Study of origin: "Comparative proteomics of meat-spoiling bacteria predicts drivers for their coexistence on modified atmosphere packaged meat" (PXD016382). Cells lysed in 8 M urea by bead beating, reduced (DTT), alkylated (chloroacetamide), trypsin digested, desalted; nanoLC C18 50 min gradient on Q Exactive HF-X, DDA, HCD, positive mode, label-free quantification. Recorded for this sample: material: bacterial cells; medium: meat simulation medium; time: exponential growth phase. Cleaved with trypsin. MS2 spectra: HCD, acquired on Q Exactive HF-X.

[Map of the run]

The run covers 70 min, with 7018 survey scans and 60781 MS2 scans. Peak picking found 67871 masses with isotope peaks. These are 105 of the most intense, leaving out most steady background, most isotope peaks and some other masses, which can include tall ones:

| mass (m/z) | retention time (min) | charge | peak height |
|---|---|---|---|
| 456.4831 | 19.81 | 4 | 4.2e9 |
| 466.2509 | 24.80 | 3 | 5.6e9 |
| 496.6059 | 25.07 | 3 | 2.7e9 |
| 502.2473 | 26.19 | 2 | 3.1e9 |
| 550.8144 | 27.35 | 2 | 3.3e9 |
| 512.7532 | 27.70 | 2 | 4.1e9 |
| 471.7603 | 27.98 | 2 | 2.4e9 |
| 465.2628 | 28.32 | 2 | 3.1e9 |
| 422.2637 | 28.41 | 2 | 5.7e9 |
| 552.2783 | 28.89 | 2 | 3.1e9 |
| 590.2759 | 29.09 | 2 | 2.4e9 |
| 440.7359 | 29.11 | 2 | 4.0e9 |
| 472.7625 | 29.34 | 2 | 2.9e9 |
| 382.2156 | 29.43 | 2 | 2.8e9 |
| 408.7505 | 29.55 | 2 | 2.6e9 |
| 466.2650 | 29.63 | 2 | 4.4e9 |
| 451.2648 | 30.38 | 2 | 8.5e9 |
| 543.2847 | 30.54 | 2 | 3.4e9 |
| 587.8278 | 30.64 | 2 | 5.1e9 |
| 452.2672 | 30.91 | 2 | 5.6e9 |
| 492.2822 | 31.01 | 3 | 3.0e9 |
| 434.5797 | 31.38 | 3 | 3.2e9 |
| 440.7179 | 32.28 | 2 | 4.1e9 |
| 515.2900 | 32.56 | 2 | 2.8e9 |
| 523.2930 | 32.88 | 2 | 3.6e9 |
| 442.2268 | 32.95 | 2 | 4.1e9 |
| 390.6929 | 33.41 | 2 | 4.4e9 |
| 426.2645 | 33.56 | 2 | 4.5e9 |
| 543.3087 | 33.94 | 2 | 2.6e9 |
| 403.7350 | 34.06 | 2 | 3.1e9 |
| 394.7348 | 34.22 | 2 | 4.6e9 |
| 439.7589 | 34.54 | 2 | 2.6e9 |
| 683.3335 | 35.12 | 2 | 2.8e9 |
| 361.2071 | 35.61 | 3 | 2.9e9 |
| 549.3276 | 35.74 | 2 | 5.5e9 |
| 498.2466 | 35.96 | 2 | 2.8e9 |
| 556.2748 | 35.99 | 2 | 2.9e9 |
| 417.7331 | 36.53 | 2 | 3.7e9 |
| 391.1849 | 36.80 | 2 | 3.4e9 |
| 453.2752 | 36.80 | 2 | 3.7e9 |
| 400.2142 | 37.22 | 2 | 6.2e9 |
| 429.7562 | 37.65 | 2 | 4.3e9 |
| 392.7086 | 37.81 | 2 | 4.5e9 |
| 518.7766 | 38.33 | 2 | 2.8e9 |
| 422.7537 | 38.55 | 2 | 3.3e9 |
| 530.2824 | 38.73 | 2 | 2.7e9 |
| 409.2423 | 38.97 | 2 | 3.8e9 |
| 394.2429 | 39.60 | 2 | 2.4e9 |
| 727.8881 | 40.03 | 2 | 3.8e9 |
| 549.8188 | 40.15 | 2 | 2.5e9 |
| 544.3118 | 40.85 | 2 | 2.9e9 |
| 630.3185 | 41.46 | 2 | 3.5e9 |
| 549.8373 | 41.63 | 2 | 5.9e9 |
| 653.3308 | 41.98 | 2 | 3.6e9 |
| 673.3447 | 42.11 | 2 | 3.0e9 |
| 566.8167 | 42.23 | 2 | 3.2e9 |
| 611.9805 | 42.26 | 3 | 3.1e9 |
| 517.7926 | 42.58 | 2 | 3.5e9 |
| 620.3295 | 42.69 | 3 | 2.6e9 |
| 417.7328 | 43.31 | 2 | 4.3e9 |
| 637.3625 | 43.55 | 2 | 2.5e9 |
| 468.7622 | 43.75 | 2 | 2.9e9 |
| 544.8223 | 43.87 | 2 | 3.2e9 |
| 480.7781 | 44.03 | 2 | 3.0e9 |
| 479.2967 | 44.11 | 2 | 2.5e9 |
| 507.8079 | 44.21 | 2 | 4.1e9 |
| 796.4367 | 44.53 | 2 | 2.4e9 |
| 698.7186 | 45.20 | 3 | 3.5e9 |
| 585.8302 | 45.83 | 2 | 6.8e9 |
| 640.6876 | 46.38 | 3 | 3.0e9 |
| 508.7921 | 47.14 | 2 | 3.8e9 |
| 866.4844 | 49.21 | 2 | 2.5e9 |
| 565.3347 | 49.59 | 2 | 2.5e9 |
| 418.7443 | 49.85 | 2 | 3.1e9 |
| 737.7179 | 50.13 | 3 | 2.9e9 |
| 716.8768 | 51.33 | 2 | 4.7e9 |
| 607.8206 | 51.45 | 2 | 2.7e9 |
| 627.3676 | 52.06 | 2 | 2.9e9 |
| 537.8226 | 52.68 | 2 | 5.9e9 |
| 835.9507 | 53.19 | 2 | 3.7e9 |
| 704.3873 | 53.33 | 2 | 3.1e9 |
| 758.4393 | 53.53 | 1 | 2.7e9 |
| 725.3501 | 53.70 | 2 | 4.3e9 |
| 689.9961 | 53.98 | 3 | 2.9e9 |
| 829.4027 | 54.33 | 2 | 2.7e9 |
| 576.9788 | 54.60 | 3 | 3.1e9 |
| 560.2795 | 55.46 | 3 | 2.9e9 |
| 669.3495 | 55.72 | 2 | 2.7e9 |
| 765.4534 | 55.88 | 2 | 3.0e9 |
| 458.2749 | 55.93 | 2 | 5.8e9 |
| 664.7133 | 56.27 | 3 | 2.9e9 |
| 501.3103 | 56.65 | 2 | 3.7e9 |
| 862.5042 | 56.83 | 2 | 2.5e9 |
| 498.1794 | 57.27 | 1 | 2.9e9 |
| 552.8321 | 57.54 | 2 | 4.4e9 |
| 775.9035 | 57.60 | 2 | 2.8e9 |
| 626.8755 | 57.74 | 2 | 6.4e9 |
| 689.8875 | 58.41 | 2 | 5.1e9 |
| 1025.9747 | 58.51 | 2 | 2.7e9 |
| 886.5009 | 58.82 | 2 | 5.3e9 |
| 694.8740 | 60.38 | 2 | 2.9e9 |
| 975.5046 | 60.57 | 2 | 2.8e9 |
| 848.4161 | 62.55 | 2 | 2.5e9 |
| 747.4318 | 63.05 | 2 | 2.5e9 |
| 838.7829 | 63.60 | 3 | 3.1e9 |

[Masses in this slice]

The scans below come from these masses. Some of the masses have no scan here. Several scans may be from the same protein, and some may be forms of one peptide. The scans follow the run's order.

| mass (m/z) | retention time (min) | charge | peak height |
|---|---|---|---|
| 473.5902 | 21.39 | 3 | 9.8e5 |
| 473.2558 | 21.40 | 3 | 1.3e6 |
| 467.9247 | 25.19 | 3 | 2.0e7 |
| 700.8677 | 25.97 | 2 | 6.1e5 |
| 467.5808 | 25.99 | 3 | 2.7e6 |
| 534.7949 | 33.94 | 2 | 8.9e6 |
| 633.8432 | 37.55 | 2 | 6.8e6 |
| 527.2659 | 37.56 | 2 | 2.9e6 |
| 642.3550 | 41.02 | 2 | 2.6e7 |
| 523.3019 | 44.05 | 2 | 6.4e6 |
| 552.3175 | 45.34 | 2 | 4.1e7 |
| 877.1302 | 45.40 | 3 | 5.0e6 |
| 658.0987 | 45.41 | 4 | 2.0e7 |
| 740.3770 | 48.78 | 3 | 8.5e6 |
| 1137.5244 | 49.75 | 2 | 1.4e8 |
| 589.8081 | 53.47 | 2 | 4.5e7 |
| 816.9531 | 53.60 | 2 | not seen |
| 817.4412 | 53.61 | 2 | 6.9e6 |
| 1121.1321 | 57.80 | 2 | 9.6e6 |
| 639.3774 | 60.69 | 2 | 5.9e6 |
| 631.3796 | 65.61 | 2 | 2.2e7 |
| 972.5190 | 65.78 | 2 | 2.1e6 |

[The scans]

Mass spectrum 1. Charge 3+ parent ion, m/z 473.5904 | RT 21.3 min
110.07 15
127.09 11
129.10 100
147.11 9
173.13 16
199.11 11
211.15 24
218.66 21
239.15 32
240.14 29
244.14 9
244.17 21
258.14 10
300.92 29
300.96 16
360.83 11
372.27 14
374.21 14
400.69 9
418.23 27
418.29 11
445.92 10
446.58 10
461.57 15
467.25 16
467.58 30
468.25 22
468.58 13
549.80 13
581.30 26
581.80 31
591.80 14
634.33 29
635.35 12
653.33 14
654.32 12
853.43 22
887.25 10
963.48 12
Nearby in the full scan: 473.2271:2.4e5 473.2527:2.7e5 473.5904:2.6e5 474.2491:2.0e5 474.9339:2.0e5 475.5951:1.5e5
Assignment: QKPTSEIM[+15.9949]DKPK picked at isotope +1 [99%]
From: DEAD/DEAH box helicase (KII88_08825, A0AB35G1P2)
Peak assignments:
110.07 15 ?
127.09 11 ?
129.10 100 y1-H2O
147.11 9 y1
173.13 16 ?
199.11 11 ?
211.15 24 ?
218.66 21 ?
239.15 32 b2-H2O
240.14 29 b2-NH3
244.14 9 ?
244.17 21 y2
258.14 10 ?
300.92 29 ?
300.96 16 ?
360.83 11 ?
372.27 14 y3
374.21 14 y6^2
400.69 9 ?
418.23 27 ?
418.29 11 ?
445.92 10 ?
446.58 10 ?
461.57 15 ?
467.25 16 precursor-H2O^3
467.58 30 precursor-NH3^3
468.25 22 ?
468.58 13 ?
549.80 13 ?
581.30 26 y10^2
581.80 31 y10^2 iso1
591.80 14 ?
634.33 29 y5
635.35 12 ?
653.33 14 b6-H2O
654.32 12 b6-NH3
853.43 22 ?
887.25 10 ?
963.48 12 y8

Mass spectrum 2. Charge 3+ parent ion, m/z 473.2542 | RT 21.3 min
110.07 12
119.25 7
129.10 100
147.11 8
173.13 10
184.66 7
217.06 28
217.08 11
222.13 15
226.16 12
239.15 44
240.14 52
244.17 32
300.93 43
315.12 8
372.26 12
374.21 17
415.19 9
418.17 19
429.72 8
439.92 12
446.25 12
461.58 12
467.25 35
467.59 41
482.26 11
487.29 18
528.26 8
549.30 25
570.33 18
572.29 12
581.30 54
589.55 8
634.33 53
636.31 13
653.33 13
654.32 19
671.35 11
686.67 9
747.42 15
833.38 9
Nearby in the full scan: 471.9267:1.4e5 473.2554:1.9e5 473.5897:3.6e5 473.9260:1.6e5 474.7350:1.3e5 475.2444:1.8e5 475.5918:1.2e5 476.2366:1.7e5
Assignment: QKPTSEIM[+15.9949]DKPK [99%]
From: DEAD/DEAH box helicase (KII88_08825, A0AB35G1P2)
Peak assignments:
110.07 12 ?
119.25 7 ?
129.10 100 y1-H2O
147.11 8 y1
173.13 10 ?
184.66 7 ?
217.06 28 ?
217.08 11 ?
222.13 15 ?
226.16 12 y2-H2O
239.15 44 b2-H2O
240.14 52 b2-NH3
244.17 32 y2
300.93 43 ?
315.12 8 ?
372.26 12 y3
374.21 17 y6^2
415.19 9 int PTSE
418.17 19 ?
429.72 8 y7-H2O^2
439.92 12 ?
446.25 12 ?
461.58 12 ?
467.25 35 precursor-H2O^3
467.59 41 precursor-H2O^3 iso1
482.26 11 y8^2
487.29 18 y4
528.26 8 ?
549.30 25 y10-CH4SO^2
570.33 18 y5-CH4SO
572.29 12 y10-H2O^2
581.30 54 y10^2
589.55 8 ?
634.33 53 y5
636.31 13 ?
653.33 13 b6-H2O
654.32 19 b6-NH3
671.35 11 b6
686.67 9 ?
747.42 15 y6
833.38 9 ?

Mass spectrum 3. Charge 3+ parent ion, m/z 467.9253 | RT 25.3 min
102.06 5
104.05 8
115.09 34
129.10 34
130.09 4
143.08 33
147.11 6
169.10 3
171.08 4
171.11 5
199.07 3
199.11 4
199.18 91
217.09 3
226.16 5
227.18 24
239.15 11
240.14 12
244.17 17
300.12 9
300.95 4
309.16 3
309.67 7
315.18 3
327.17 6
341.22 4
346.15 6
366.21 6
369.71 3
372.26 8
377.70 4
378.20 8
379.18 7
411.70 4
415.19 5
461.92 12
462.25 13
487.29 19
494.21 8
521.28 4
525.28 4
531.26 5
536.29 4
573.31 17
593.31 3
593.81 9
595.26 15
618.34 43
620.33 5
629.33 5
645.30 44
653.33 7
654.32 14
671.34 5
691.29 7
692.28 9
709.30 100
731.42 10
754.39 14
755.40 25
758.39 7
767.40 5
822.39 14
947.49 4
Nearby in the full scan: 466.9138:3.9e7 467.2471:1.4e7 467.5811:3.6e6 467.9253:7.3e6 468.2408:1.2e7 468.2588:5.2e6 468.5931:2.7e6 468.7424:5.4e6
Relative to scan 2, this peptide measures about 15.99 Da lighter. Recurring here: scan 2's b6, y1, y2, y3 and y4. Shifted by that mass, divided by the ion's charge: scan 2's y5 to 618.34, y6 to 731.42, y6^2 to 366.21, y10^2 to 573.31.
Assignment: QKPTSEIMDKPK [99%]
From: DEAD/DEAH box helicase (KII88_08825, A0AB35G1P2)
Peak assignments:
102.06 5 imm. E
104.05 8 imm. M
115.09 34 ?
129.10 34 y1-H2O
130.09 4 y1-NH3
143.08 33 ?
147.11 6 y1
169.10 3 b3-NH3^2
171.08 4 ?
171.11 5 ?
199.07 3 ?
199.11 4 ?
199.18 91 ?
217.09 3 ?
226.16 5 y2-H2O
227.18 24 ?
239.15 11 b2-H2O
240.14 12 b2-NH3
244.17 17 y2
300.12 9 ?
300.95 4 ?
309.16 3 ?
309.67 7 y5^2
315.18 3 ?
327.17 6 b6-H2O^2
341.22 4 ?
346.15 6 ?
366.21 6 y6^2
369.71 3 ?
372.26 8 y3
377.70 4 ?
378.20 8 ?
379.18 7 ?
411.70 4 ?
415.19 5 int PTSE
461.92 12 precursor-H2O^3
462.25 13 precursor-H2O^3 iso1
487.29 19 y4
494.21 8 ?
521.28 4 ?
525.28 4 b5-NH3
531.26 5 ?
536.29 4 ?
573.31 17 y10^2
593.31 3 ?
593.81 9 ?
595.26 15 ?
618.34 43 y5
620.33 5 ?
629.33 5 ?
645.30 44 ?
653.33 7 b6-H2O
654.32 14 b6-NH3
671.34 5 b6
691.29 7 ?
692.28 9 ?
709.30 100 ?
731.42 10 y6
754.39 14 ?
755.40 25 ?
758.39 7 ?
767.40 5 b7-NH3
822.39 14 ?
947.49 4 y8

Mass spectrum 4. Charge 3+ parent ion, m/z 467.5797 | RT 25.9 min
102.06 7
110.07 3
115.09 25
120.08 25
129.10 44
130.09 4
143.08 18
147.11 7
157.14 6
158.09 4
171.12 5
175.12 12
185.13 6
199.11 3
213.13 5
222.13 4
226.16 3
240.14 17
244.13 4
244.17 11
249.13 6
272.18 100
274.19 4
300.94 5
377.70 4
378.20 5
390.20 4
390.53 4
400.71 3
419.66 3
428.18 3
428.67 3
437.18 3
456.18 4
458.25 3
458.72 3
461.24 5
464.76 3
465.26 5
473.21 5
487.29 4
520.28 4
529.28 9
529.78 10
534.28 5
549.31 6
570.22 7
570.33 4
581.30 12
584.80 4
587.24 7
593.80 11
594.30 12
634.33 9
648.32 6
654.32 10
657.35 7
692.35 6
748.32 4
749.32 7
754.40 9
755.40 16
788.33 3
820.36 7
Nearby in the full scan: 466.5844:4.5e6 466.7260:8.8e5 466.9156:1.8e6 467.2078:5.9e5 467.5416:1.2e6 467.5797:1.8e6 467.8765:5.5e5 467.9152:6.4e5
Relative to scan 2, this peptide measures about 17.02 Da lighter. The peaks in common include scan 2's y1, y2, y4, y5 and y10^2. Moved by the same mass: scan 2's b6 to 654.32.
Assignment: [-17.0265]-QKPTSEIM[+15.9949]DKPK [90%]
From: DEAD/DEAH box helicase (KII88_08825, A0AB35G1P2)
Peak assignments:
102.06 7 imm. E
110.07 3 ?
115.09 25 ?
120.08 25 ?
129.10 44 y1-H2O
130.09 4 y1-NH3
143.08 18 ?
147.11 7 y1
157.14 6 ?
158.09 4 ?
171.12 5 ?
175.12 12 ?
185.13 6 ?
199.11 3 ?
213.13 5 ?
222.13 4 b2-H2O
226.16 3 y2-H2O
240.14 17 b2
244.13 4 ?
244.17 11 y2
249.13 6 ?
272.18 100 ?
274.19 4 ?
300.94 5 ?
377.70 4 ?
378.20 5 ?
390.20 4 ?
390.53 4 ?
400.71 3 ?
419.66 3 ?
428.18 3 ?
428.67 3 ?
437.18 3 ?
456.18 4 ?
458.25 3 ?
458.72 3 ?
461.24 5 ?
464.76 3 ?
465.26 5 ?
473.21 5 ?
487.29 4 y4
520.28 4 ?
529.28 9 ?
529.78 10 ?
534.28 5 ?
549.31 6 y10-CH4SO^2
570.22 7 ?
570.33 4 y5-CH4SO
581.30 12 y10^2
584.80 4 ?
587.24 7 ?
593.80 11 ?
594.30 12 ?
634.33 9 y5
648.32 6 ?
654.32 10 b6
657.35 7 ?
692.35 6 ?
748.32 4 ?
749.32 7 ?
754.40 9 ?
755.40 16 ?
788.33 3 ?
820.36 7 ?

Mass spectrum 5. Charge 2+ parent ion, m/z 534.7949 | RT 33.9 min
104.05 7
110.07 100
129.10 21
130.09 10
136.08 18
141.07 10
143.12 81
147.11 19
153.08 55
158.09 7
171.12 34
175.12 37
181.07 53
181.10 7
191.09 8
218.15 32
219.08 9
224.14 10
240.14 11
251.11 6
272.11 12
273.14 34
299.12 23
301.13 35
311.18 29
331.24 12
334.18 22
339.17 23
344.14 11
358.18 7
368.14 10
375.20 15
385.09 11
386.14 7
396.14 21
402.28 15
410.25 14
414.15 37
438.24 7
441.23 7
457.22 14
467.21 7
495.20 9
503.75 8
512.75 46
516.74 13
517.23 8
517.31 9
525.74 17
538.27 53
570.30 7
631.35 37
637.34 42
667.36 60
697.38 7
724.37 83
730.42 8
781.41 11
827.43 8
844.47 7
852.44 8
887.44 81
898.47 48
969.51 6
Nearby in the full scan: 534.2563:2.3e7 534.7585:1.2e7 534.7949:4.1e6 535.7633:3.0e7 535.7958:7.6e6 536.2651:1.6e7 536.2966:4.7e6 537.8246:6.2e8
Assignment: not identified

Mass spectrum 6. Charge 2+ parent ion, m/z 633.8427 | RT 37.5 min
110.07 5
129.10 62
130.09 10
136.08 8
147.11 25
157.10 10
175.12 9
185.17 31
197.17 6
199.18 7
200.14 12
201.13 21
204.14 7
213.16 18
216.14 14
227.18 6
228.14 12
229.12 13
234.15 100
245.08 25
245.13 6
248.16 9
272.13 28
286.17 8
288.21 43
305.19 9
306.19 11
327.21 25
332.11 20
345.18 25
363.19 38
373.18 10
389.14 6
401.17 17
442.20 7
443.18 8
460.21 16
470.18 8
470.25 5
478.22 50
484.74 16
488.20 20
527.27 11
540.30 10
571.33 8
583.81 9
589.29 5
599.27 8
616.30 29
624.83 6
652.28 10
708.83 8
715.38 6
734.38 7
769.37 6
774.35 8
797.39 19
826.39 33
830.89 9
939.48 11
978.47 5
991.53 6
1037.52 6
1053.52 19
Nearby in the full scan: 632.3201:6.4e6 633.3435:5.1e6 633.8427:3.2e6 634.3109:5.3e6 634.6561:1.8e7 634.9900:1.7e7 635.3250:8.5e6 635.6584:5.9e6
Assignment: VLNLGNDHDIR picked at isotope +1 [99%]
From: DEAD/DEAH box helicase (KII88_08825, A0AB35G1P2)
Peak assignments:
110.07 5 imm. H
129.10 62 ?
130.09 10 ?
136.08 8 ?
147.11 25 ?
157.10 10 ?
175.12 9 y1
185.17 31 a2
197.17 6 ?
199.18 7 ?
200.14 12 ?
201.13 21 ?
204.14 7 ?
213.16 18 b2
216.14 14 ?
227.18 6 ?
228.14 12 ?
229.12 13 ?
234.15 100 ?
245.08 25 ?
245.13 6 ?
248.16 9 ?
272.13 28 ?
286.17 8 ?
288.21 43 y2
305.19 9 ?
306.19 11 ?
327.21 25 b3
332.11 20 ?
345.18 25 ?
363.19 38 ?
373.18 10 ?
389.14 6 ?
401.17 17 ?
442.20 7 ?
443.18 8 ?
460.21 16 ?
470.18 8 ?
470.25 5 ?
478.22 50 ?
484.74 16 ?
488.20 20 ?
527.27 11 y9^2
540.30 10 y4
571.33 8 ?
583.81 9 y10^2
589.29 5 ?
599.27 8 ?
616.30 29 ?
624.83 6 precursor-NH3^2
652.28 10 ?
708.83 8 ?
715.38 6 ?
734.38 7 ?
769.37 6 y6
774.35 8 ?
797.39 19 ?
826.39 33 y7
830.89 9 ?
939.48 11 y8
978.47 5 b9
991.53 6 ?
1037.52 6 ?
1053.52 19 y9

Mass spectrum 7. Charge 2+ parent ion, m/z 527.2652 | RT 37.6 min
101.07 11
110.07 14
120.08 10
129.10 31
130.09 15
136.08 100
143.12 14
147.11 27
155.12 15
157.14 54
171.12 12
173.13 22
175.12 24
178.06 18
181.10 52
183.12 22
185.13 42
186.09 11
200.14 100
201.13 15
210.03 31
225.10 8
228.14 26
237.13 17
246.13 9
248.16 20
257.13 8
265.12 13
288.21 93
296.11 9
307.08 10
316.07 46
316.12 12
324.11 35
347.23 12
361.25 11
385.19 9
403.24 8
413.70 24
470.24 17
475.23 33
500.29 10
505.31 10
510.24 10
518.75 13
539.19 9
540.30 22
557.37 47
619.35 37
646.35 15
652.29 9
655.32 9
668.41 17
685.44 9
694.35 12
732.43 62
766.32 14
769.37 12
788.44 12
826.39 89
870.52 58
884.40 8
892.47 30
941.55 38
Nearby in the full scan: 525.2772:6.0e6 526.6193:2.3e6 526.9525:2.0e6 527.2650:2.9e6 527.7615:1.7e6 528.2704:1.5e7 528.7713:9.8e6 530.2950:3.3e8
Assignment: NLGNDHDIR [99%]
From: DEAD/DEAH box helicase (KII88_08825, A0AB35G1P2)
Peak assignments:
101.07 11 ?
110.07 14 imm. H
120.08 10 ?
129.10 31 ?
130.09 15 ?
136.08 100 ?
143.12 14 ?
147.11 27 ?
155.12 15 ?
157.14 54 ?
171.12 12 ?
173.13 22 ?
175.12 24 y1
178.06 18 ?
181.10 52 ?
183.12 22 ?
185.13 42 ?
186.09 11 ?
200.14 100 a2
201.13 15 ?
210.03 31 ?
225.10 8 ?
228.14 26 b2
237.13 17 ?
246.13 9 ?
248.16 20 ?
257.13 8 ?
265.12 13 ?
288.21 93 y2
296.11 9 ?
307.08 10 ?
316.07 46 ?
316.12 12 ?
324.11 35 ?
347.23 12 ?
361.25 11 ?
385.19 9 y6^2
403.24 8 y3
413.70 24 y7^2
470.24 17 y8^2
475.23 33 ?
500.29 10 ?
505.31 10 ?
510.24 10 ?
518.75 13 precursor-NH3^2
539.19 9 ?
540.30 22 y4
557.37 47 ?
619.35 37 ?
646.35 15 ?
652.29 9 ?
655.32 9 y5
668.41 17 ?
685.44 9 ?
694.35 12 ?
732.43 62 ?
766.32 14 b7
769.37 12 y6
788.44 12 ?
826.39 89 y7
870.52 58 ?
884.40 8 ?
892.47 30 ?
941.55 38 ?

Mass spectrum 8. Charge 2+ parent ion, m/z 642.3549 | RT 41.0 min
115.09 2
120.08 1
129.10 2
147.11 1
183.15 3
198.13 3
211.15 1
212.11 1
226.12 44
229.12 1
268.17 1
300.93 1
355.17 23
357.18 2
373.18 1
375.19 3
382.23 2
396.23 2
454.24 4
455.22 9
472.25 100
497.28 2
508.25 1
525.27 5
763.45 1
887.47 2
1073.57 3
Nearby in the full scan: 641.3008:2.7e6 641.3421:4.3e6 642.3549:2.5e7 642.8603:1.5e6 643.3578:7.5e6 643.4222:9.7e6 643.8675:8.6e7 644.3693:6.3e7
Assignment: unidentified

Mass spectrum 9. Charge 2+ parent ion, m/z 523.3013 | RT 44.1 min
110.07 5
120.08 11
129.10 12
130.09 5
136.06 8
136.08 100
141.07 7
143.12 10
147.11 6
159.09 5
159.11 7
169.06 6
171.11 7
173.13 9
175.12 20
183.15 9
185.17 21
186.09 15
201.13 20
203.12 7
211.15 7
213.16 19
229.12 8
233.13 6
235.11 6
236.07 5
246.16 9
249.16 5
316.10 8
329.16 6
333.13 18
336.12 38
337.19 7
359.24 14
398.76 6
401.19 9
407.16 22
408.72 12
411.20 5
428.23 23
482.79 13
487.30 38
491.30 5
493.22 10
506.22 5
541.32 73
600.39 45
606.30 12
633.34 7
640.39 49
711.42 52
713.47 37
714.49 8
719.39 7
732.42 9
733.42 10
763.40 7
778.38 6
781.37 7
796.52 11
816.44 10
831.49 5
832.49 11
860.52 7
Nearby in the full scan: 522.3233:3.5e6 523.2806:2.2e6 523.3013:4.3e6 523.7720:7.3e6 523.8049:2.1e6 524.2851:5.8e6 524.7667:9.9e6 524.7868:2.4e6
Assignment: ANM[+15.9949]LIQLAR [99%]
From: DEAD/DEAH box helicase (KII88_08825, A0AB35G1P2)
Peak assignments:
110.07 5 ?
120.08 11 ?
129.10 12 ?
130.09 5 ?
136.06 8 ?
136.08 100 ?
141.07 7 ?
143.12 10 ?
147.11 6 ?
159.09 5 ?
159.11 7 ?
169.06 6 b2-NH3
171.11 7 ?
173.13 9 ?
175.12 20 y1
183.15 9 ?
185.17 21 ?
186.09 15 b2
201.13 20 ?
203.12 7 ?
211.15 7 ?
213.16 19 ?
229.12 8 ?
233.13 6 ?
235.11 6 ?
236.07 5 ?
246.16 9 y2
249.16 5 ?
316.10 8 b3-NH3
329.16 6 ?
333.13 18 b3
336.12 38 ?
337.19 7 ?
359.24 14 y3
398.76 6 ?
401.19 9 ?
407.16 22 ?
408.72 12 ?
411.20 5 ?
428.23 23 ?
482.79 13 ?
487.30 38 y4
491.30 5 precursor-CH4SO^2
493.22 10 ?
506.22 5 ?
541.32 73 ?
600.39 45 y5
606.30 12 ?
633.34 7 ?
640.39 49 ?
711.42 52 ?
713.47 37 y6
714.49 8 ?
719.39 7 ?
732.42 9 ?
733.42 10 ?
763.40 7 ?
778.38 6 ?
781.37 7 ?
796.52 11 y7-CH4SO
816.44 10 ?
831.49 5 ?
832.49 11 ?
860.52 7 y7

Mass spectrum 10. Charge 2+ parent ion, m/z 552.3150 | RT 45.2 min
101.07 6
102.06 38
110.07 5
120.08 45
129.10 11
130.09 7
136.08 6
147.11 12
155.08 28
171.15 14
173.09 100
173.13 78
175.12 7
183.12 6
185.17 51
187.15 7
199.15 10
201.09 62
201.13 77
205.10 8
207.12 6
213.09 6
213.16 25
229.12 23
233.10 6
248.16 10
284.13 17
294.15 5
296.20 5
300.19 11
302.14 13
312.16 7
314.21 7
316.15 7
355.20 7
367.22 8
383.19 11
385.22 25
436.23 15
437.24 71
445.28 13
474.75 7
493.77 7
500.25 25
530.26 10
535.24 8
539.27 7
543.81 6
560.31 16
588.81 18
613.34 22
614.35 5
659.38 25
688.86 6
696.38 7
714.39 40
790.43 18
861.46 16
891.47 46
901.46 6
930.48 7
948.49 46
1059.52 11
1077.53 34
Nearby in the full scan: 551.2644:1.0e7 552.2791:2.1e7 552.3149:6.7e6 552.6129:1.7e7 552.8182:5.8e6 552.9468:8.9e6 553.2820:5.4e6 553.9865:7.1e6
Assignment: VLTMVDGGALK [99%]
From: DEAD/DEAH box helicase (KII88_08825, A0AB35G1P2)
Peak assignments:
101.07 6 ?
102.06 38 ?
110.07 5 ?
120.08 45 ?
129.10 11 y1-H2O
130.09 7 y1-NH3
136.08 6 ?
147.11 12 y1
155.08 28 ?
171.15 14 ?
173.09 100 ?
173.13 78 ?
175.12 7 ?
183.12 6 ?
185.17 51 a2
187.15 7 ?
199.15 10 ?
201.09 62 ?
201.13 77 ?
205.10 8 ?
207.12 6 ?
213.09 6 ?
213.16 25 b2
229.12 23 ?
233.10 6 ?
248.16 10 ?
284.13 17 ?
294.15 5 ?
296.20 5 b3-H2O
300.19 11 ?
302.14 13 ?
312.16 7 ?
314.21 7 b3
316.15 7 ?
355.20 7 ?
367.22 8 ?
383.19 11 ?
385.22 25 ?
436.23 15 ?
437.24 71 y9-H2O^2
445.28 13 y5
474.75 7 ?
493.77 7 y10-H2O^2
500.25 25 ?
530.26 10 ?
535.24 8 ?
539.27 7 ?
543.81 6 ?
560.31 16 y6
588.81 18 ?
613.34 22 ?
614.35 5 ?
659.38 25 y7
688.86 6 ?
696.38 7 ?
714.39 40 ?
790.43 18 y8
861.46 16 ?
891.47 46 y9
901.46 6 ?
930.48 7 ?
948.49 46 ?
1059.52 11 ?
1077.53 34 ?

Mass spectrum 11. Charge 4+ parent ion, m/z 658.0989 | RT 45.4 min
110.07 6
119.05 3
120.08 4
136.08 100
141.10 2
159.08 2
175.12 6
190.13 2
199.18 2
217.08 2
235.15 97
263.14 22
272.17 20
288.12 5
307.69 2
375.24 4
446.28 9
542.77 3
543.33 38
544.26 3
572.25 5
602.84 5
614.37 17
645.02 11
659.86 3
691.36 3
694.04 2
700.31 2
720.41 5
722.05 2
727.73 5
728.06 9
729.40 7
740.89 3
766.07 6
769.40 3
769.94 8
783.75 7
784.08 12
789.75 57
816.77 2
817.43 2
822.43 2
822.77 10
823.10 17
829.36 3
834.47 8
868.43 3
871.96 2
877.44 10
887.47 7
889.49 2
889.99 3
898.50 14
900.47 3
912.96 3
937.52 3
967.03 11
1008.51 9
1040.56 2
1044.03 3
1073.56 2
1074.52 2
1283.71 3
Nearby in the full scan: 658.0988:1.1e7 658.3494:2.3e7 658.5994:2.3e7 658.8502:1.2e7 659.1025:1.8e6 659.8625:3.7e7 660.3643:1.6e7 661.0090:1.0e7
Assignment: YVADTFHQEVRPISVGTDAPASIR [99%]
From: DEAD/DEAH box helicase (KII88_08825, A0AB35G1P2)
Peak assignments:
110.07 6 imm. H
119.05 3 ?
120.08 4 imm. F
136.08 100 imm. Y
141.10 2 ?
159.08 2 int GT
175.12 6 y1
190.13 2 ?
199.18 2 ?
217.08 2 int DT
235.15 97 a2
263.14 22 b2
272.17 20 y5^2
288.12 5 int ADT
307.69 2 y6^2
375.24 4 y3
446.28 9 y4
542.77 3 ?
543.33 38 y5
544.26 3 ?
572.25 5 ?
602.84 5 ?
614.37 17 y6
645.02 11 y18^3
659.86 3 ?
691.36 3 ?
694.04 2 y19^3
700.31 2 ?
720.41 5 y14^2
722.05 2 ?
727.73 5 y20^3
728.06 9 y20^3 iso1
729.40 7 y7
740.89 3 ?
766.07 6 y21^3
769.40 3 ?
769.94 8 ?
783.75 7 ?
784.08 12 ?
789.75 57 y22^3
816.77 2 ?
817.43 2 ?
822.43 2 b14^2
822.77 10 y23^3
823.10 17 y23^3 iso1
829.36 3 ?
834.47 8 y16^2
868.43 3 ?
871.96 2 b15^2
877.44 10 ?
887.47 7 y9
889.49 2 y17-H2O^2
889.99 3 y17-NH3^2
898.50 14 y17^2
900.47 3 b16^2
912.96 3 ?
937.52 3 ?
967.03 11 y18^2
1008.51 9 b18^2
1040.56 2 y19^2
1044.03 3 b19^2
1073.56 2 ?
1074.52 2 ?
1283.71 3 y13

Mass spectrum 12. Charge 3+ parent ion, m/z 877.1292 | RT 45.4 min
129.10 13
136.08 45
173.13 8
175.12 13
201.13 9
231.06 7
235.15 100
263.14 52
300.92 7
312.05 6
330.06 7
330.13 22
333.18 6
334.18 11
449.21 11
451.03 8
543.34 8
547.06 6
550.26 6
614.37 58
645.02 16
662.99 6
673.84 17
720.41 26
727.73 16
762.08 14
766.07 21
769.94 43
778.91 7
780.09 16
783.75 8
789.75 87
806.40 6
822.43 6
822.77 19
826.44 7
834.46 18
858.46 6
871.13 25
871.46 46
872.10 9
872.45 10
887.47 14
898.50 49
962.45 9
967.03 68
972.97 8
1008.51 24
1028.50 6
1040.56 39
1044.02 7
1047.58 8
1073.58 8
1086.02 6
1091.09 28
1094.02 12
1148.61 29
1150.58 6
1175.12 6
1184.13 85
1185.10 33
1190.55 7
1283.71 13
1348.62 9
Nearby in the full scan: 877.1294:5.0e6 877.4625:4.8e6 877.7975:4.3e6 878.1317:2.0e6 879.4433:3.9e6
The same neutral mass as scan 11, at another charge and at about the same time. Recurring here: scan 11's y14^2, y16^2, y17^2, y18^2, y19^2, y21^3, y22^3 and y23^3.
Assignment: YVADTFHQEVRPISVGTDAPASIR [99%]
From: DEAD/DEAH box helicase (KII88_08825, A0AB35G1P2)
Peak assignments:
129.10 13 ?
136.08 45 imm. Y
173.13 8 int IS-CO
175.12 13 y1
201.13 9 int IS
231.06 7 ?
235.15 100 a2
263.14 52 b2
300.92 7 ?
312.05 6 ?
330.06 7 ?
330.13 22 ?
333.18 6 ?
334.18 11 b3
449.21 11 b4
451.03 8 ?
543.34 8 y5
547.06 6 ?
550.26 6 b5
614.37 58 y6
645.02 16 ?
662.99 6 ?
673.84 17 b11^2
720.41 26 y14^2
727.73 16 ?
762.08 14 ?
766.07 21 y21^3
769.94 43 y15^2
778.91 7 b13^2
780.09 16 ?
783.75 8 ?
789.75 87 y22^3
806.40 6 ?
822.43 6 b14^2
822.77 19 y23^3
826.44 7 ?
834.46 18 y16^2
858.46 6 ?
871.13 25 precursor-H2O^3
871.46 46 precursor-NH3^3
872.10 9 ?
872.45 10 ?
887.47 14 y9
898.50 49 y17^2
962.45 9 b8
967.03 68 y18^2
972.97 8 ?
1008.51 24 b18^2
1028.50 6 ?
1040.56 39 y19^2
1044.02 7 b19^2
1047.58 8 ?
1073.58 8 ?
1086.02 6 ?
1091.09 28 y20^2
1094.02 12 ?
1148.61 29 y21^2
1150.58 6 ?
1175.12 6 y22-H2O^2
1184.13 85 y22^2
1185.10 33 ?
1190.55 7 b10
1283.71 13 y13
1348.62 9 ?

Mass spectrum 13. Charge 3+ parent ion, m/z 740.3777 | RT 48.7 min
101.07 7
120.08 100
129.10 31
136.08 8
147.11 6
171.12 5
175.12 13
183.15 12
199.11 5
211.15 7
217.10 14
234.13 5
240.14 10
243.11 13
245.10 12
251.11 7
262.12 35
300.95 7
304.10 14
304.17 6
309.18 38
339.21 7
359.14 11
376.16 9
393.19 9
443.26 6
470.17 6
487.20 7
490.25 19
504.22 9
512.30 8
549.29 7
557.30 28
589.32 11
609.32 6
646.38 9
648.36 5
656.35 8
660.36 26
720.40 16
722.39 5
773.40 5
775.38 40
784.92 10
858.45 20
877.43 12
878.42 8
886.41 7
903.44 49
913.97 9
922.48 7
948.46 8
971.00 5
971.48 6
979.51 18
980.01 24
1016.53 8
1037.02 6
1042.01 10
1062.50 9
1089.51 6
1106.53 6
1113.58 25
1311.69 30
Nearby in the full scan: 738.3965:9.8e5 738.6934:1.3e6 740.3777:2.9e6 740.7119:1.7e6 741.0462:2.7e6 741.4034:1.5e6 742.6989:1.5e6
Assignment: FNNQFEKPTPIQDAVWER [99%]
From: DEAD/DEAH box helicase (KII88_08825, A0AB35G1P2)
Peak assignments:
101.07 7 imm. Q
120.08 100 imm. F
129.10 31 ?
136.08 8 ?
147.11 6 ?
171.12 5 int AV
175.12 13 y1
183.15 12 int PI-CO
199.11 5 int PT
211.15 7 int PI
217.10 14 ?
234.13 5 a2
240.14 10 ?
243.11 13 int NQ
245.10 12 b2-NH3
251.11 7 ?
262.12 35 b2
300.95 7 ?
304.10 14 ?
304.17 6 y2
309.18 38 ?
339.21 7 int PIQ
359.14 11 b3-NH3
376.16 9 b3
393.19 9 ?
443.26 6 ?
470.17 6 ?
487.20 7 b4-NH3
490.25 19 y3
504.22 9 b4
512.30 8 ?
549.29 7 ?
557.30 28 y9^2
589.32 11 y4
609.32 6 ?
646.38 9 ?
648.36 5 ?
656.35 8 y11^2
660.36 26 y5
720.40 16 y12^2
722.39 5 ?
773.40 5 ?
775.38 40 y6
784.92 10 y13^2
858.45 20 y14^2
877.43 12 ?
878.42 8 ?
886.41 7 ?
903.44 49 y7
913.97 9 y15-NH3^2
922.48 7 y15^2
948.46 8 ?
971.00 5 y16-NH3^2
971.48 6 ?
979.51 18 y16^2
980.01 24 y16^2 iso1
1016.53 8 y8
1037.02 6 ?
1042.01 10 ?
1062.50 9 ?
1089.51 6 b9-NH3
1106.53 6 b9
1113.58 25 y9
1311.69 30 y11

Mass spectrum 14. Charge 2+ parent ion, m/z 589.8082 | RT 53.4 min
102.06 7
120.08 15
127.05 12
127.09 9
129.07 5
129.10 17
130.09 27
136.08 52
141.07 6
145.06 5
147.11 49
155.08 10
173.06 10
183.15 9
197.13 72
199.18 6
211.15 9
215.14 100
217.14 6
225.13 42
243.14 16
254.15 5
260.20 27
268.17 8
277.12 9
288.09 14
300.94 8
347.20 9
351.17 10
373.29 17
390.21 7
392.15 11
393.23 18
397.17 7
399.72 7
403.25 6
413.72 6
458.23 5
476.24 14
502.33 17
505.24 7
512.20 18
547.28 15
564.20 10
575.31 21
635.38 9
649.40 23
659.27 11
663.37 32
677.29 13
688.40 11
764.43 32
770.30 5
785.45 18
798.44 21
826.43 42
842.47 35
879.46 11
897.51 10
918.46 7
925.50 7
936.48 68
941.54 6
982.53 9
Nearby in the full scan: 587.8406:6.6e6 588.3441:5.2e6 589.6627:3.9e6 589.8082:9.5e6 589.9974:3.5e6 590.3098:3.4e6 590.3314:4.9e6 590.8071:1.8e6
Assignment: ELGDDFELIK [99%]
From: DEAD/DEAH box helicase (KII88_08825, A0AB35G1P2)
Peak assignments:
102.06 7 a1
120.08 15 imm. F
127.05 12 ?
127.09 9 ?
129.07 5 ?
129.10 17 y1-H2O
130.09 27 y1-NH3
136.08 52 ?
141.07 6 ?
145.06 5 int GD-CO
147.11 49 y1
155.08 10 ?
173.06 10 int GD
183.15 9 ?
197.13 72 ?
199.18 6 ?
211.15 9 ?
215.14 100 a2
217.14 6 ?
225.13 42 b2-H2O
243.14 16 b2
254.15 5 ?
260.20 27 y2
268.17 8 ?
277.12 9 int FE
288.09 14 int GDD
300.94 8 ?
347.20 9 ?
351.17 10 ?
373.29 17 y3
390.21 7 int FEL
392.15 11 int DFE
393.23 18 ?
397.17 7 b4-H2O
399.72 7 ?
403.25 6 ?
413.72 6 ?
458.23 5 ?
476.24 14 ?
502.33 17 y4
505.24 7 int DFEL
512.20 18 b5-H2O
547.28 15 ?
564.20 10 ?
575.31 21 ?
635.38 9 ?
649.40 23 y5
659.27 11 b6-H2O
663.37 32 ?
677.29 13 b6
688.40 11 ?
764.43 32 y6
770.30 5 ?
785.45 18 ?
798.44 21 ?
826.43 42 ?
842.47 35 ?
879.46 11 y7
897.51 10 ?
918.46 7 y8-H2O
925.50 7 ?
936.48 68 y8
941.54 6 ?
982.53 9 ?
Further peaks fit a co-eluting peptide: FRVPYYVGPLVEAEK (3+, m/z 589.66): y3 (347.20), b3 (403.25), y4 (476.24), y5 (575.31), b5 (663.37), y6 (688.40), y7 (785.45), b6 (826.43), y8 (842.47), y9 (941.54), b8 (982.53)

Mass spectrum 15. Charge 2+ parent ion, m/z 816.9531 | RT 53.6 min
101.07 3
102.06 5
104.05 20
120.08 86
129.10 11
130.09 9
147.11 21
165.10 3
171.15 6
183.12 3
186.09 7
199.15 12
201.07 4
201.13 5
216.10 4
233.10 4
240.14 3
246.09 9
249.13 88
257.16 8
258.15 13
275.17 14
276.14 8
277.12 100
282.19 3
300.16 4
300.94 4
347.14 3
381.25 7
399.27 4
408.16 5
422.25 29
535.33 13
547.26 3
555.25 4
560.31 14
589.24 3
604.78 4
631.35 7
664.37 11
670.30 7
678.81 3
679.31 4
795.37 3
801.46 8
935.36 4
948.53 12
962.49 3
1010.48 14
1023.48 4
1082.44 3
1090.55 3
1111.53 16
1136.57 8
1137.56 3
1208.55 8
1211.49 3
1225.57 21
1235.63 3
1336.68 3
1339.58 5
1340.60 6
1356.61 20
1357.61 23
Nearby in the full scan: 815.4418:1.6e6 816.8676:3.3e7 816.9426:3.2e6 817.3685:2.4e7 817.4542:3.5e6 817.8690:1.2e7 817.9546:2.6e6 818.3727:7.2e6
Assignment: LSAGENIFGLAPTGTGK [75%]; alternatively another sequence or form [25%]
From: DEAD/DEAH box helicase (KII88_08825, A0AB35G1P2), if the peptide is right
Peak assignments:
101.07 3 ?
102.06 5 imm. E
104.05 20 ?
120.08 86 imm. F
129.10 11 y1-H2O
130.09 9 y1-NH3
147.11 21 y1
165.10 3 ?
171.15 6 ?
183.12 3 b2-H2O
186.09 7 ?
199.15 12 ?
201.07 4 ?
201.13 5 b2
216.10 4 int SAG
233.10 4 ?
240.14 3 ?
246.09 9 ?
249.13 88 ?
257.16 8 ?
258.15 13 ?
275.17 14 ?
276.14 8 ?
277.12 100 ?
282.19 3 int LAP
300.16 4 ?
300.94 4 ?
347.14 3 ?
381.25 7 ?
399.27 4 ?
408.16 5 ?
422.25 29 ?
535.33 13 ?
547.26 3 ?
555.25 4 b6-NH3
560.31 14 y6
589.24 3 ?
604.78 4 ?
631.35 7 y7
664.37 11 ?
670.30 7 ?
678.81 3 ?
679.31 4 ?
795.37 3 ?
801.46 8 y9
935.36 4 ?
948.53 12 y10
962.49 3 ?
1010.48 14 ?
1023.48 4 ?
1082.44 3 ?
1090.55 3 ?
1111.53 16 ?
1136.57 8 ?
1137.56 3 ?
1208.55 8 ?
1211.49 3 ?
1225.57 21 ?
1235.63 3 ?
1336.68 3 ?
1339.58 5 ?
1340.60 6 ?
1356.61 20 ?
1357.61 23 ?

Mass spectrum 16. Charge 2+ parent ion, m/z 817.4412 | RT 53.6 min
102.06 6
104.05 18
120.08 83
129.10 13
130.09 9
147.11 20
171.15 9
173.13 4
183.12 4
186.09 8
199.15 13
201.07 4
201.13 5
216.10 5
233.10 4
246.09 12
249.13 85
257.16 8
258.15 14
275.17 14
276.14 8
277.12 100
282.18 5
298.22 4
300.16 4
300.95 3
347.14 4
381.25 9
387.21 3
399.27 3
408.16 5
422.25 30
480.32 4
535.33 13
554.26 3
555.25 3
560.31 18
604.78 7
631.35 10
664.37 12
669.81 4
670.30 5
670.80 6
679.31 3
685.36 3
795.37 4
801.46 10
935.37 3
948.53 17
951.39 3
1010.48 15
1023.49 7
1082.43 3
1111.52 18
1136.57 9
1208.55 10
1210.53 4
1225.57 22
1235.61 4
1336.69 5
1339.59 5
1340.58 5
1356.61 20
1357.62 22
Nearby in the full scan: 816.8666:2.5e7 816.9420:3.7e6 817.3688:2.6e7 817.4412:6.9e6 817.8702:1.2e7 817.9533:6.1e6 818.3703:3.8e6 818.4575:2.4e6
Assignment: LSAGENIFGLAPTGTGK picked at isotope +1 [80%]; alternatively another sequence or form [20%]
From: DEAD/DEAH box helicase (KII88_08825, A0AB35G1P2), if the peptide is right
Peak assignments:
102.06 6 imm. E
104.05 18 ?
120.08 83 imm. F
129.10 13 y1-H2O
130.09 9 y1-NH3
147.11 20 y1
171.15 9 ?
173.13 4 a2
183.12 4 b2-H2O
186.09 8 ?
199.15 13 ?
201.07 4 ?
201.13 5 b2
216.10 5 int SAG
233.10 4 ?
246.09 12 ?
249.13 85 ?
257.16 8 ?
258.15 14 ?
275.17 14 ?
276.14 8 ?
277.12 100 ?
282.18 5 int LAP
298.22 4 ?
300.16 4 ?
300.95 3 ?
347.14 4 ?
381.25 9 ?
387.21 3 ?
399.27 3 ?
408.16 5 ?
422.25 30 ?
480.32 4 ?
535.33 13 ?
554.26 3 b6-H2O
555.25 3 b6-NH3
560.31 18 y6
604.78 7 ?
631.35 10 y7
664.37 12 ?
669.81 4 ?
670.30 5 ?
670.80 6 ?
679.31 3 ?
685.36 3 b7
795.37 4 ?
801.46 10 y9
935.37 3 ?
948.53 17 y10
951.39 3 ?
1010.48 15 ?
1023.49 7 ?
1082.43 3 ?
1111.52 18 ?
1136.57 9 ?
1208.55 10 ?
1210.53 4 ?
1225.57 22 ?
1235.61 4 ?
1336.69 5 ?
1339.59 5 ?
1340.58 5 ?
1356.61 20 ?
1357.62 22 ?

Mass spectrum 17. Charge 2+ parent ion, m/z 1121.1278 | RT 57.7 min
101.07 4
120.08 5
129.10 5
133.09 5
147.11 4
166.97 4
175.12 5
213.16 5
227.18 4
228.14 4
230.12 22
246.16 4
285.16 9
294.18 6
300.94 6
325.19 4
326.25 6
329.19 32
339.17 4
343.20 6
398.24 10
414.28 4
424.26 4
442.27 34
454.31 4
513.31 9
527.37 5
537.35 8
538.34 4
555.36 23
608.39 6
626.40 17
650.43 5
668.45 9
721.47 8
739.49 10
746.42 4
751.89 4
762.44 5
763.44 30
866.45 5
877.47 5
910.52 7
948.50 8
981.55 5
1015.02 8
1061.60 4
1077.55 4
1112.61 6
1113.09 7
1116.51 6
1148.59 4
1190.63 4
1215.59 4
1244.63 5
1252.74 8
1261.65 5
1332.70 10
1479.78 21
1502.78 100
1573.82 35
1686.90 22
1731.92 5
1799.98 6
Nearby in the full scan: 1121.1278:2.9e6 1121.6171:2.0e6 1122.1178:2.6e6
Assignment: TQVLILAPSQELAMQTTAVAR [99%]
From: DEAD/DEAH box helicase (KII88_08825, A0AB35G1P2)
Peak assignments:
101.07 4 imm. Q
120.08 5 ?
129.10 5 ?
133.09 5 ?
147.11 4 ?
166.97 4 ?
175.12 5 y1
213.16 5 int VL
227.18 4 int LI
228.14 4 int QV
230.12 22 b2
246.16 4 y2
285.16 9 ?
294.18 6 ?
300.94 6 ?
325.19 4 ?
326.25 6 int VLI
329.19 32 b3
339.17 4 ?
343.20 6 int TAVA
398.24 10 ?
414.28 4 a4
424.26 4 b4-H2O
442.27 34 b4
454.31 4 int QVLI
513.31 9 ?
527.37 5 ?
537.35 8 b5-H2O
538.34 4 ?
555.36 23 b5
608.39 6 ?
626.40 17 ?
650.43 5 b6-H2O
668.45 9 b6
721.47 8 b7-H2O
739.49 10 b7
746.42 4 y7
751.89 4 y14^2
762.44 5 ?
763.44 30 ?
866.45 5 ?
877.47 5 y8
910.52 7 ?
948.50 8 y9
981.55 5 ?
1015.02 8 ?
1061.60 4 y10
1077.55 4 ?
1112.61 6 precursor-NH3^2
1113.09 7 ?
1116.51 6 ?
1148.59 4 ?
1190.63 4 y11
1215.59 4 ?
1244.63 5 ?
1252.74 8 ?
1261.65 5 ?
1332.70 10 ?
1479.78 21 ?
1502.78 100 y14
1573.82 35 y15
1686.90 22 y16
1731.92 5 ?
1799.98 6 y17
Further peaks fit a co-eluting peptide: GVQLINHGEEALAFPGTTLFK (2+, m/z 1121.61): y1 (147.11), b3 (285.16), y2 (294.18), b4 (398.24), b7 (762.44), y7 (763.44), y9 (981.55), b11 (1148.59), b13 (1332.70), b14 (1479.78)

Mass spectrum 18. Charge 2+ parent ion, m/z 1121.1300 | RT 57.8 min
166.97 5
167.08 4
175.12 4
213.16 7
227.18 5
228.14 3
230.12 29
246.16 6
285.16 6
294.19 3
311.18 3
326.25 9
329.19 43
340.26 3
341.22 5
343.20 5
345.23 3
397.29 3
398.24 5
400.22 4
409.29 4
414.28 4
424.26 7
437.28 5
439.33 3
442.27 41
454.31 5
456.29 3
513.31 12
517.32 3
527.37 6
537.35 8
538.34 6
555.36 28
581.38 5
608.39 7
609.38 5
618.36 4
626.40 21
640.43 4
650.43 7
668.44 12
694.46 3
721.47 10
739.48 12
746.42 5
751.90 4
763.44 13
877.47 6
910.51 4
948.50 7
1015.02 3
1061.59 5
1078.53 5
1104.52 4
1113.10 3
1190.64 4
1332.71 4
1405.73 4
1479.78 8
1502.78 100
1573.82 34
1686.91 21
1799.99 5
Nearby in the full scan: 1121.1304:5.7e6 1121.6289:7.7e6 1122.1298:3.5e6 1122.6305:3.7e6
The same precursor as scan 17 and at about the same time. The peaks in common include that scan's y9, y10, y11, y14, y14^2, y15, y16 and y17.
Assignment: TQVLILAPSQELAMQTTAVAR [99%]
From: DEAD/DEAH box helicase (KII88_08825, A0AB35G1P2)
Peak assignments:
166.97 5 ?
167.08 4 ?
175.12 4 y1
213.16 7 int VL
227.18 5 int LI
228.14 3 int QV
230.12 29 b2
246.16 6 y2
285.16 6 ?
294.19 3 ?
311.18 3 b3-H2O
326.25 9 int VLI
329.19 43 b3
340.26 3 int LIL
341.22 5 int QVL
343.20 5 int TAVA
345.23 3 y3
397.29 3 ?
398.24 5 ?
400.22 4 ?
409.29 4 ?
414.28 4 ?
424.26 7 b4-H2O
437.28 5 ?
439.33 3 int VLIL
442.27 41 b4
454.31 5 int QVLI
456.29 3 ?
513.31 12 ?
517.32 3 y5
527.37 6 a5
537.35 8 b5-H2O
538.34 6 ?
555.36 28 b5
581.38 5 ?
608.39 7 ?
609.38 5 ?
618.36 4 y6
626.40 21 ?
640.43 4 ?
650.43 7 b6-H2O
668.44 12 b6
694.46 3 ?
721.47 10 b7-H2O
739.48 12 b7
746.42 5 y7
751.90 4 y14^2
763.44 13 ?
877.47 6 y8
910.51 4 ?
948.50 7 y9
1015.02 3 ?
1061.59 5 y10
1078.53 5 ?
1104.52 4 ?
1113.10 3 ?
1190.64 4 y11
1332.71 4 ?
1405.73 4 y13
1479.78 8 ?
1502.78 100 y14
1573.82 34 y15
1686.91 21 y16
1799.99 5 y17
Further peaks fit a co-eluting peptide: GVQLINHGEEALAFPGTTLFK (2+, m/z 1121.61): b3 (285.16), y2 (294.19), b4 (398.24), y7 (763.44), y8 (910.51), b13 (1332.71), b14 (1479.78)

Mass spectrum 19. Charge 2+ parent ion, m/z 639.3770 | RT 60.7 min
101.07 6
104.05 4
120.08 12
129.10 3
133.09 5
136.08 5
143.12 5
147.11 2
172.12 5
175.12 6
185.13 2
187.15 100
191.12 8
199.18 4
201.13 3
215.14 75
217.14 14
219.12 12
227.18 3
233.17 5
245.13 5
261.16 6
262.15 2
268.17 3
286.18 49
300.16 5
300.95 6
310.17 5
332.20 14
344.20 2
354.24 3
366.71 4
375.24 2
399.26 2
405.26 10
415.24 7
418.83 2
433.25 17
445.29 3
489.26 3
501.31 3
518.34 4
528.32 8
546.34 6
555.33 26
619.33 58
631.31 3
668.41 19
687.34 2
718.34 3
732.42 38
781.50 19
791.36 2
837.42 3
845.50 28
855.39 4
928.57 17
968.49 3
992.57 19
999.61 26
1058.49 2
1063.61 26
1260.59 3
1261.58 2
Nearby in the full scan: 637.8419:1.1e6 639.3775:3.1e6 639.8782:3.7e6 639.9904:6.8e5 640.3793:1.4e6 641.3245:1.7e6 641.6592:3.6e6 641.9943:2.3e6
Assignment: TLAFILPM[+15.9949]LSR [99%]
From: DEAD/DEAH box helicase (KII88_08825, A0AB35G1P2)
Peak assignments:
101.07 6 ?
104.05 4 imm. M
120.08 12 imm. F
129.10 3 ?
133.09 5 ?
136.08 5 ?
143.12 5 ?
147.11 2 ?
172.12 5 ?
175.12 6 y1
185.13 2 int LA
187.15 100 a2
191.12 8 int AF-CO
199.18 4 int IL-CO
201.13 3 int LS
215.14 75 b2
217.14 14 ?
219.12 12 int AF
227.18 3 int IL
233.17 5 int FI-CO
245.13 5 ?
261.16 6 int FI
262.15 2 y2
268.17 3 b3-H2O
286.18 49 b3
300.16 5 ?
300.95 6 ?
310.17 5 y5^2
332.20 14 int LAF
344.20 2 ?
354.24 3 ?
366.71 4 y6^2
375.24 2 y3
399.26 2 ?
405.26 10 a4
415.24 7 b4-H2O
418.83 2 ?
433.25 17 b4
445.29 3 int LAFI
489.26 3 ?
501.31 3 ?
518.34 4 a5
528.32 8 b5-H2O
546.34 6 b5
555.33 26 y5-CH4SO
619.33 58 y5
631.31 3 ?
668.41 19 y6-CH4SO
687.34 2 ?
718.34 3 ?
732.42 38 y6
781.50 19 y7-CH4SO
791.36 2 ?
837.42 3 ?
845.50 28 y7
855.39 4 ?
928.57 17 y8-CH4SO
968.49 3 ?
992.57 19 y8
999.61 26 y9-CH4SO
1058.49 2 ?
1063.61 26 y9
1260.59 3 ?
1261.58 2 ?
Further peaks fit a co-eluting peptide: MLADIIYELHNDAGWR (3+, m/z 639.66): b2 (245.13), y4 (489.26), y6 (718.34), y7 (855.39), y10 (1260.59)

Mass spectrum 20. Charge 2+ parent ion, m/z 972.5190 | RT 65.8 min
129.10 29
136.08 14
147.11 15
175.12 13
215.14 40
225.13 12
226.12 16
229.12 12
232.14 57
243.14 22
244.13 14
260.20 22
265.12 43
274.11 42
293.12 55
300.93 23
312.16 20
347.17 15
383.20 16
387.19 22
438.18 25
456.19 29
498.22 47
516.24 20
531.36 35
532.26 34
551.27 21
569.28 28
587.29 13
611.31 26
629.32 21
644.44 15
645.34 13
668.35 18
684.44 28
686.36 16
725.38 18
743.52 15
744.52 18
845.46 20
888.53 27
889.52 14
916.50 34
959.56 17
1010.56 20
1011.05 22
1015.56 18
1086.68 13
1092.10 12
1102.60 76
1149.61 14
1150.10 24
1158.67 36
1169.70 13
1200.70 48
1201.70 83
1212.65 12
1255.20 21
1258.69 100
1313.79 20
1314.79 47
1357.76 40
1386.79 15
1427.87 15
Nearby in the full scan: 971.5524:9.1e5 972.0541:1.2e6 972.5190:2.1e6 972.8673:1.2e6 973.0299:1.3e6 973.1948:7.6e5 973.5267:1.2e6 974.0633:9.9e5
Assignment: EWGTLVGVSVASLIGGAN[+0.9840]GR [99%]
From: DEAD/DEAH box helicase (KII88_08825, A0AB35G1P2)
Peak assignments:
129.10 29 ?
136.08 14 ?
147.11 15 ?
175.12 13 y1
215.14 40 ?
225.13 12 ?
226.12 16 int GVS-H2O
229.12 12 ?
232.14 57 y2
243.14 22 ?
244.13 14 int GVS
260.20 22 ?
265.12 43 ?
274.11 42 ?
293.12 55 ?
300.93 23 ?
312.16 20 ?
347.17 15 y3
383.20 16 ?
387.19 22 ?
438.18 25 ?
456.19 29 b4-H2O
498.22 47 ?
516.24 20 ?
531.36 35 ?
532.26 34 y6
551.27 21 ?
569.28 28 b5-H2O
587.29 13 b5
611.31 26 ?
629.32 21 ?
644.44 15 ?
645.34 13 y7
668.35 18 b6-H2O
684.44 28 ?
686.36 16 b6
725.38 18 b7-H2O
743.52 15 ?
744.52 18 ?
845.46 20 y9
888.53 27 ?
889.52 14 ?
916.50 34 y10
959.56 17 ?
1010.56 20 b10-H2O
1011.05 22 ?
1015.56 18 y11
1086.68 13 ?
1092.10 12 ?
1102.60 76 y12
1149.61 14 ?
1150.10 24 ?
1158.67 36 ?
1169.70 13 ?
1200.70 48 ?
1201.70 83 ?
1212.65 12 ?
1255.20 21 ?
1258.69 100 y14
1313.79 20 ?
1314.79 47 ?
1357.76 40 y15
1386.79 15 ?
1427.87 15 ?

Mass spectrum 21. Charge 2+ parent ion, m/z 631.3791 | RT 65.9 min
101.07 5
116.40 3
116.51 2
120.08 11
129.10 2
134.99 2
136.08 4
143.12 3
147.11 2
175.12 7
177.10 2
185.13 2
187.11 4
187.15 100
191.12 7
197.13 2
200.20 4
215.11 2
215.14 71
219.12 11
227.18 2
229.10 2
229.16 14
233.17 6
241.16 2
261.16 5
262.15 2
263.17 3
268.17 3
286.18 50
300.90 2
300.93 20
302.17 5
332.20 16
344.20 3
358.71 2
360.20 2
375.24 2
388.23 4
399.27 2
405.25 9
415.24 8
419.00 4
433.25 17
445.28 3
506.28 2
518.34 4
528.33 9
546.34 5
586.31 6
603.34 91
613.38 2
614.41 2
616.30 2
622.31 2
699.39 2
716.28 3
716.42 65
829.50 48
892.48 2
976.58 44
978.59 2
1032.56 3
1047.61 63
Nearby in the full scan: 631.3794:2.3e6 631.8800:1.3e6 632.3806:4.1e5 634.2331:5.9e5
Relative to scan 19, this peptide measures about 16.00 Da lighter. Recurring here: that scan's b2, b3, b4, b5, y1, y2 and y3. Shifted by that mass, divided by the ion's charge: that scan's y5 to 603.34, y5^2 to 302.17, y6 to 716.42, y6^2 to 358.71, y7 to 829.50.
Assignment: TLAFILPMLSR [99%]
From: DEAD/DEAH box helicase (KII88_08825, A0AB35G1P2)
Peak assignments:
101.07 5 ?
116.40 3 ?
116.51 2 ?
120.08 11 imm. F
129.10 2 ?
134.99 2 ?
136.08 4 ?
143.12 3 ?
147.11 2 ?
175.12 7 y1
177.10 2 ?
185.13 2 int LA
187.11 4 ?
187.15 100 a2
191.12 7 int AF-CO
197.13 2 b2-H2O
200.20 4 ?
215.11 2 ?
215.14 71 b2
219.12 11 int AF
227.18 2 int IL
229.10 2 int PM
229.16 14 ?
233.17 6 int FI-CO
241.16 2 ?
261.16 5 int FI
262.15 2 y2
263.17 3 ?
268.17 3 b3-H2O
286.18 50 b3
300.90 2 ?
300.93 20 ?
302.17 5 y5^2
332.20 16 int LAF
344.20 3 ?
358.71 2 y6^2
360.20 2 ?
375.24 2 y3
388.23 4 ?
399.27 2 ?
405.25 9 a4
415.24 8 b4-H2O
419.00 4 ?
433.25 17 b4
445.28 3 int LAFI
506.28 2 y4
518.34 4 a5
528.33 9 b5-H2O
546.34 5 b5
586.31 6 y5-NH3
603.34 91 y5
613.38 2 ?
614.41 2 ?
616.30 2 ?
622.31 2 ?
699.39 2 y6-NH3
716.28 3 ?
716.42 65 y6
829.50 48 y7
892.48 2 ?
976.58 44 y8
978.59 2 ?
1032.56 3 ?
1047.61 63 y9

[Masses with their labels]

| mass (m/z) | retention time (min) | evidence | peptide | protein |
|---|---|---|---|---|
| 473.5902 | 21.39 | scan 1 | QKPTSEIM[+15.9949]DKPK picked at isotope +1 | DEAD/DEAH box helicase (A0AB35G1P2) |
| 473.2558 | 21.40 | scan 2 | QKPTSEIM[+15.9949]DKPK | DEAD/DEAH box helicase (A0AB35G1P2) |
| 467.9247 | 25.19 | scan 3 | QKPTSEIMDKPK | DEAD/DEAH box helicase (A0AB35G1P2) |
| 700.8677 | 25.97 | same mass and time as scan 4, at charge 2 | [-17.0265]-QKPTSEIM[+15.9949]DKPK | DEAD/DEAH box helicase (A0AB35G1P2) |
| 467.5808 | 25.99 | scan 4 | [-17.0265]-QKPTSEIM[+15.9949]DKPK | DEAD/DEAH box helicase (A0AB35G1P2) |
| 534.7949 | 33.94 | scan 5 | unassigned | - |
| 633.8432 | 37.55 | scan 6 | VLNLGNDHDIR picked at isotope +1 | DEAD/DEAH box helicase (A0AB35G1P2) |
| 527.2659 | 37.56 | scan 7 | NLGNDHDIR | DEAD/DEAH box helicase (A0AB35G1P2) |
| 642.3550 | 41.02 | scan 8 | unassigned | - |
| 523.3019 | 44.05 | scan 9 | ANM[+15.9949]LIQLAR | DEAD/DEAH box helicase (A0AB35G1P2) |
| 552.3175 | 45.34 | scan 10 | VLTMVDGGALK | DEAD/DEAH box helicase (A0AB35G1P2) |
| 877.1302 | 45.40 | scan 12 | YVADTFHQEVRPISVGTDAPASIR | DEAD/DEAH box helicase (A0AB35G1P2) |
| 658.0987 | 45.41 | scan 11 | YVADTFHQEVRPISVGTDAPASIR | DEAD/DEAH box helicase (A0AB35G1P2) |
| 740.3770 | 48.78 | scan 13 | FNNQFEKPTPIQDAVWER | DEAD/DEAH box helicase (A0AB35G1P2) |
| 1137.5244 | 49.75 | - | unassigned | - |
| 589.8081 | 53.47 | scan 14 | ELGDDFELIK | DEAD/DEAH box helicase (A0AB35G1P2) |
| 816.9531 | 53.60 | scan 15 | LSAGENIFGLAPTGTGK (uncertain) | DEAD/DEAH box helicase (A0AB35G1P2), if the peptide is right |
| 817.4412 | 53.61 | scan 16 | LSAGENIFGLAPTGTGK picked at isotope +1 (uncertain) | DEAD/DEAH box helicase (A0AB35G1P2), if the peptide is right |
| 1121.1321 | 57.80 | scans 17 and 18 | TQVLILAPSQELAMQTTAVAR | DEAD/DEAH box helicase (A0AB35G1P2) |
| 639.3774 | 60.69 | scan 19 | TLAFILPM[+15.9949]LSR | DEAD/DEAH box helicase (A0AB35G1P2) |
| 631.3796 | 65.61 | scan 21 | TLAFILPMLSR | DEAD/DEAH box helicase (A0AB35G1P2) |
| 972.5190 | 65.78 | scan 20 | EWGTLVGVSVASLIGGAN[+0.9840]GR | DEAD/DEAH box helicase (A0AB35G1P2) |

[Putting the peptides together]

- Scans 1, 2, 3, 4, 6, 7, 9, 10, 11, 12, 13, 14, 17, 18, 19, 20 and 21: 11 peptides of DEAD/DEAH box helicase (KII88_08825, A0AB35G1P2). These scans cover residues 11-28, 46-56, 64-104, 125-135, 185-208, 220-228, 331-341, 346-355 and 405-416 of its 438 residues. Scans 15 and 16 may belong here too.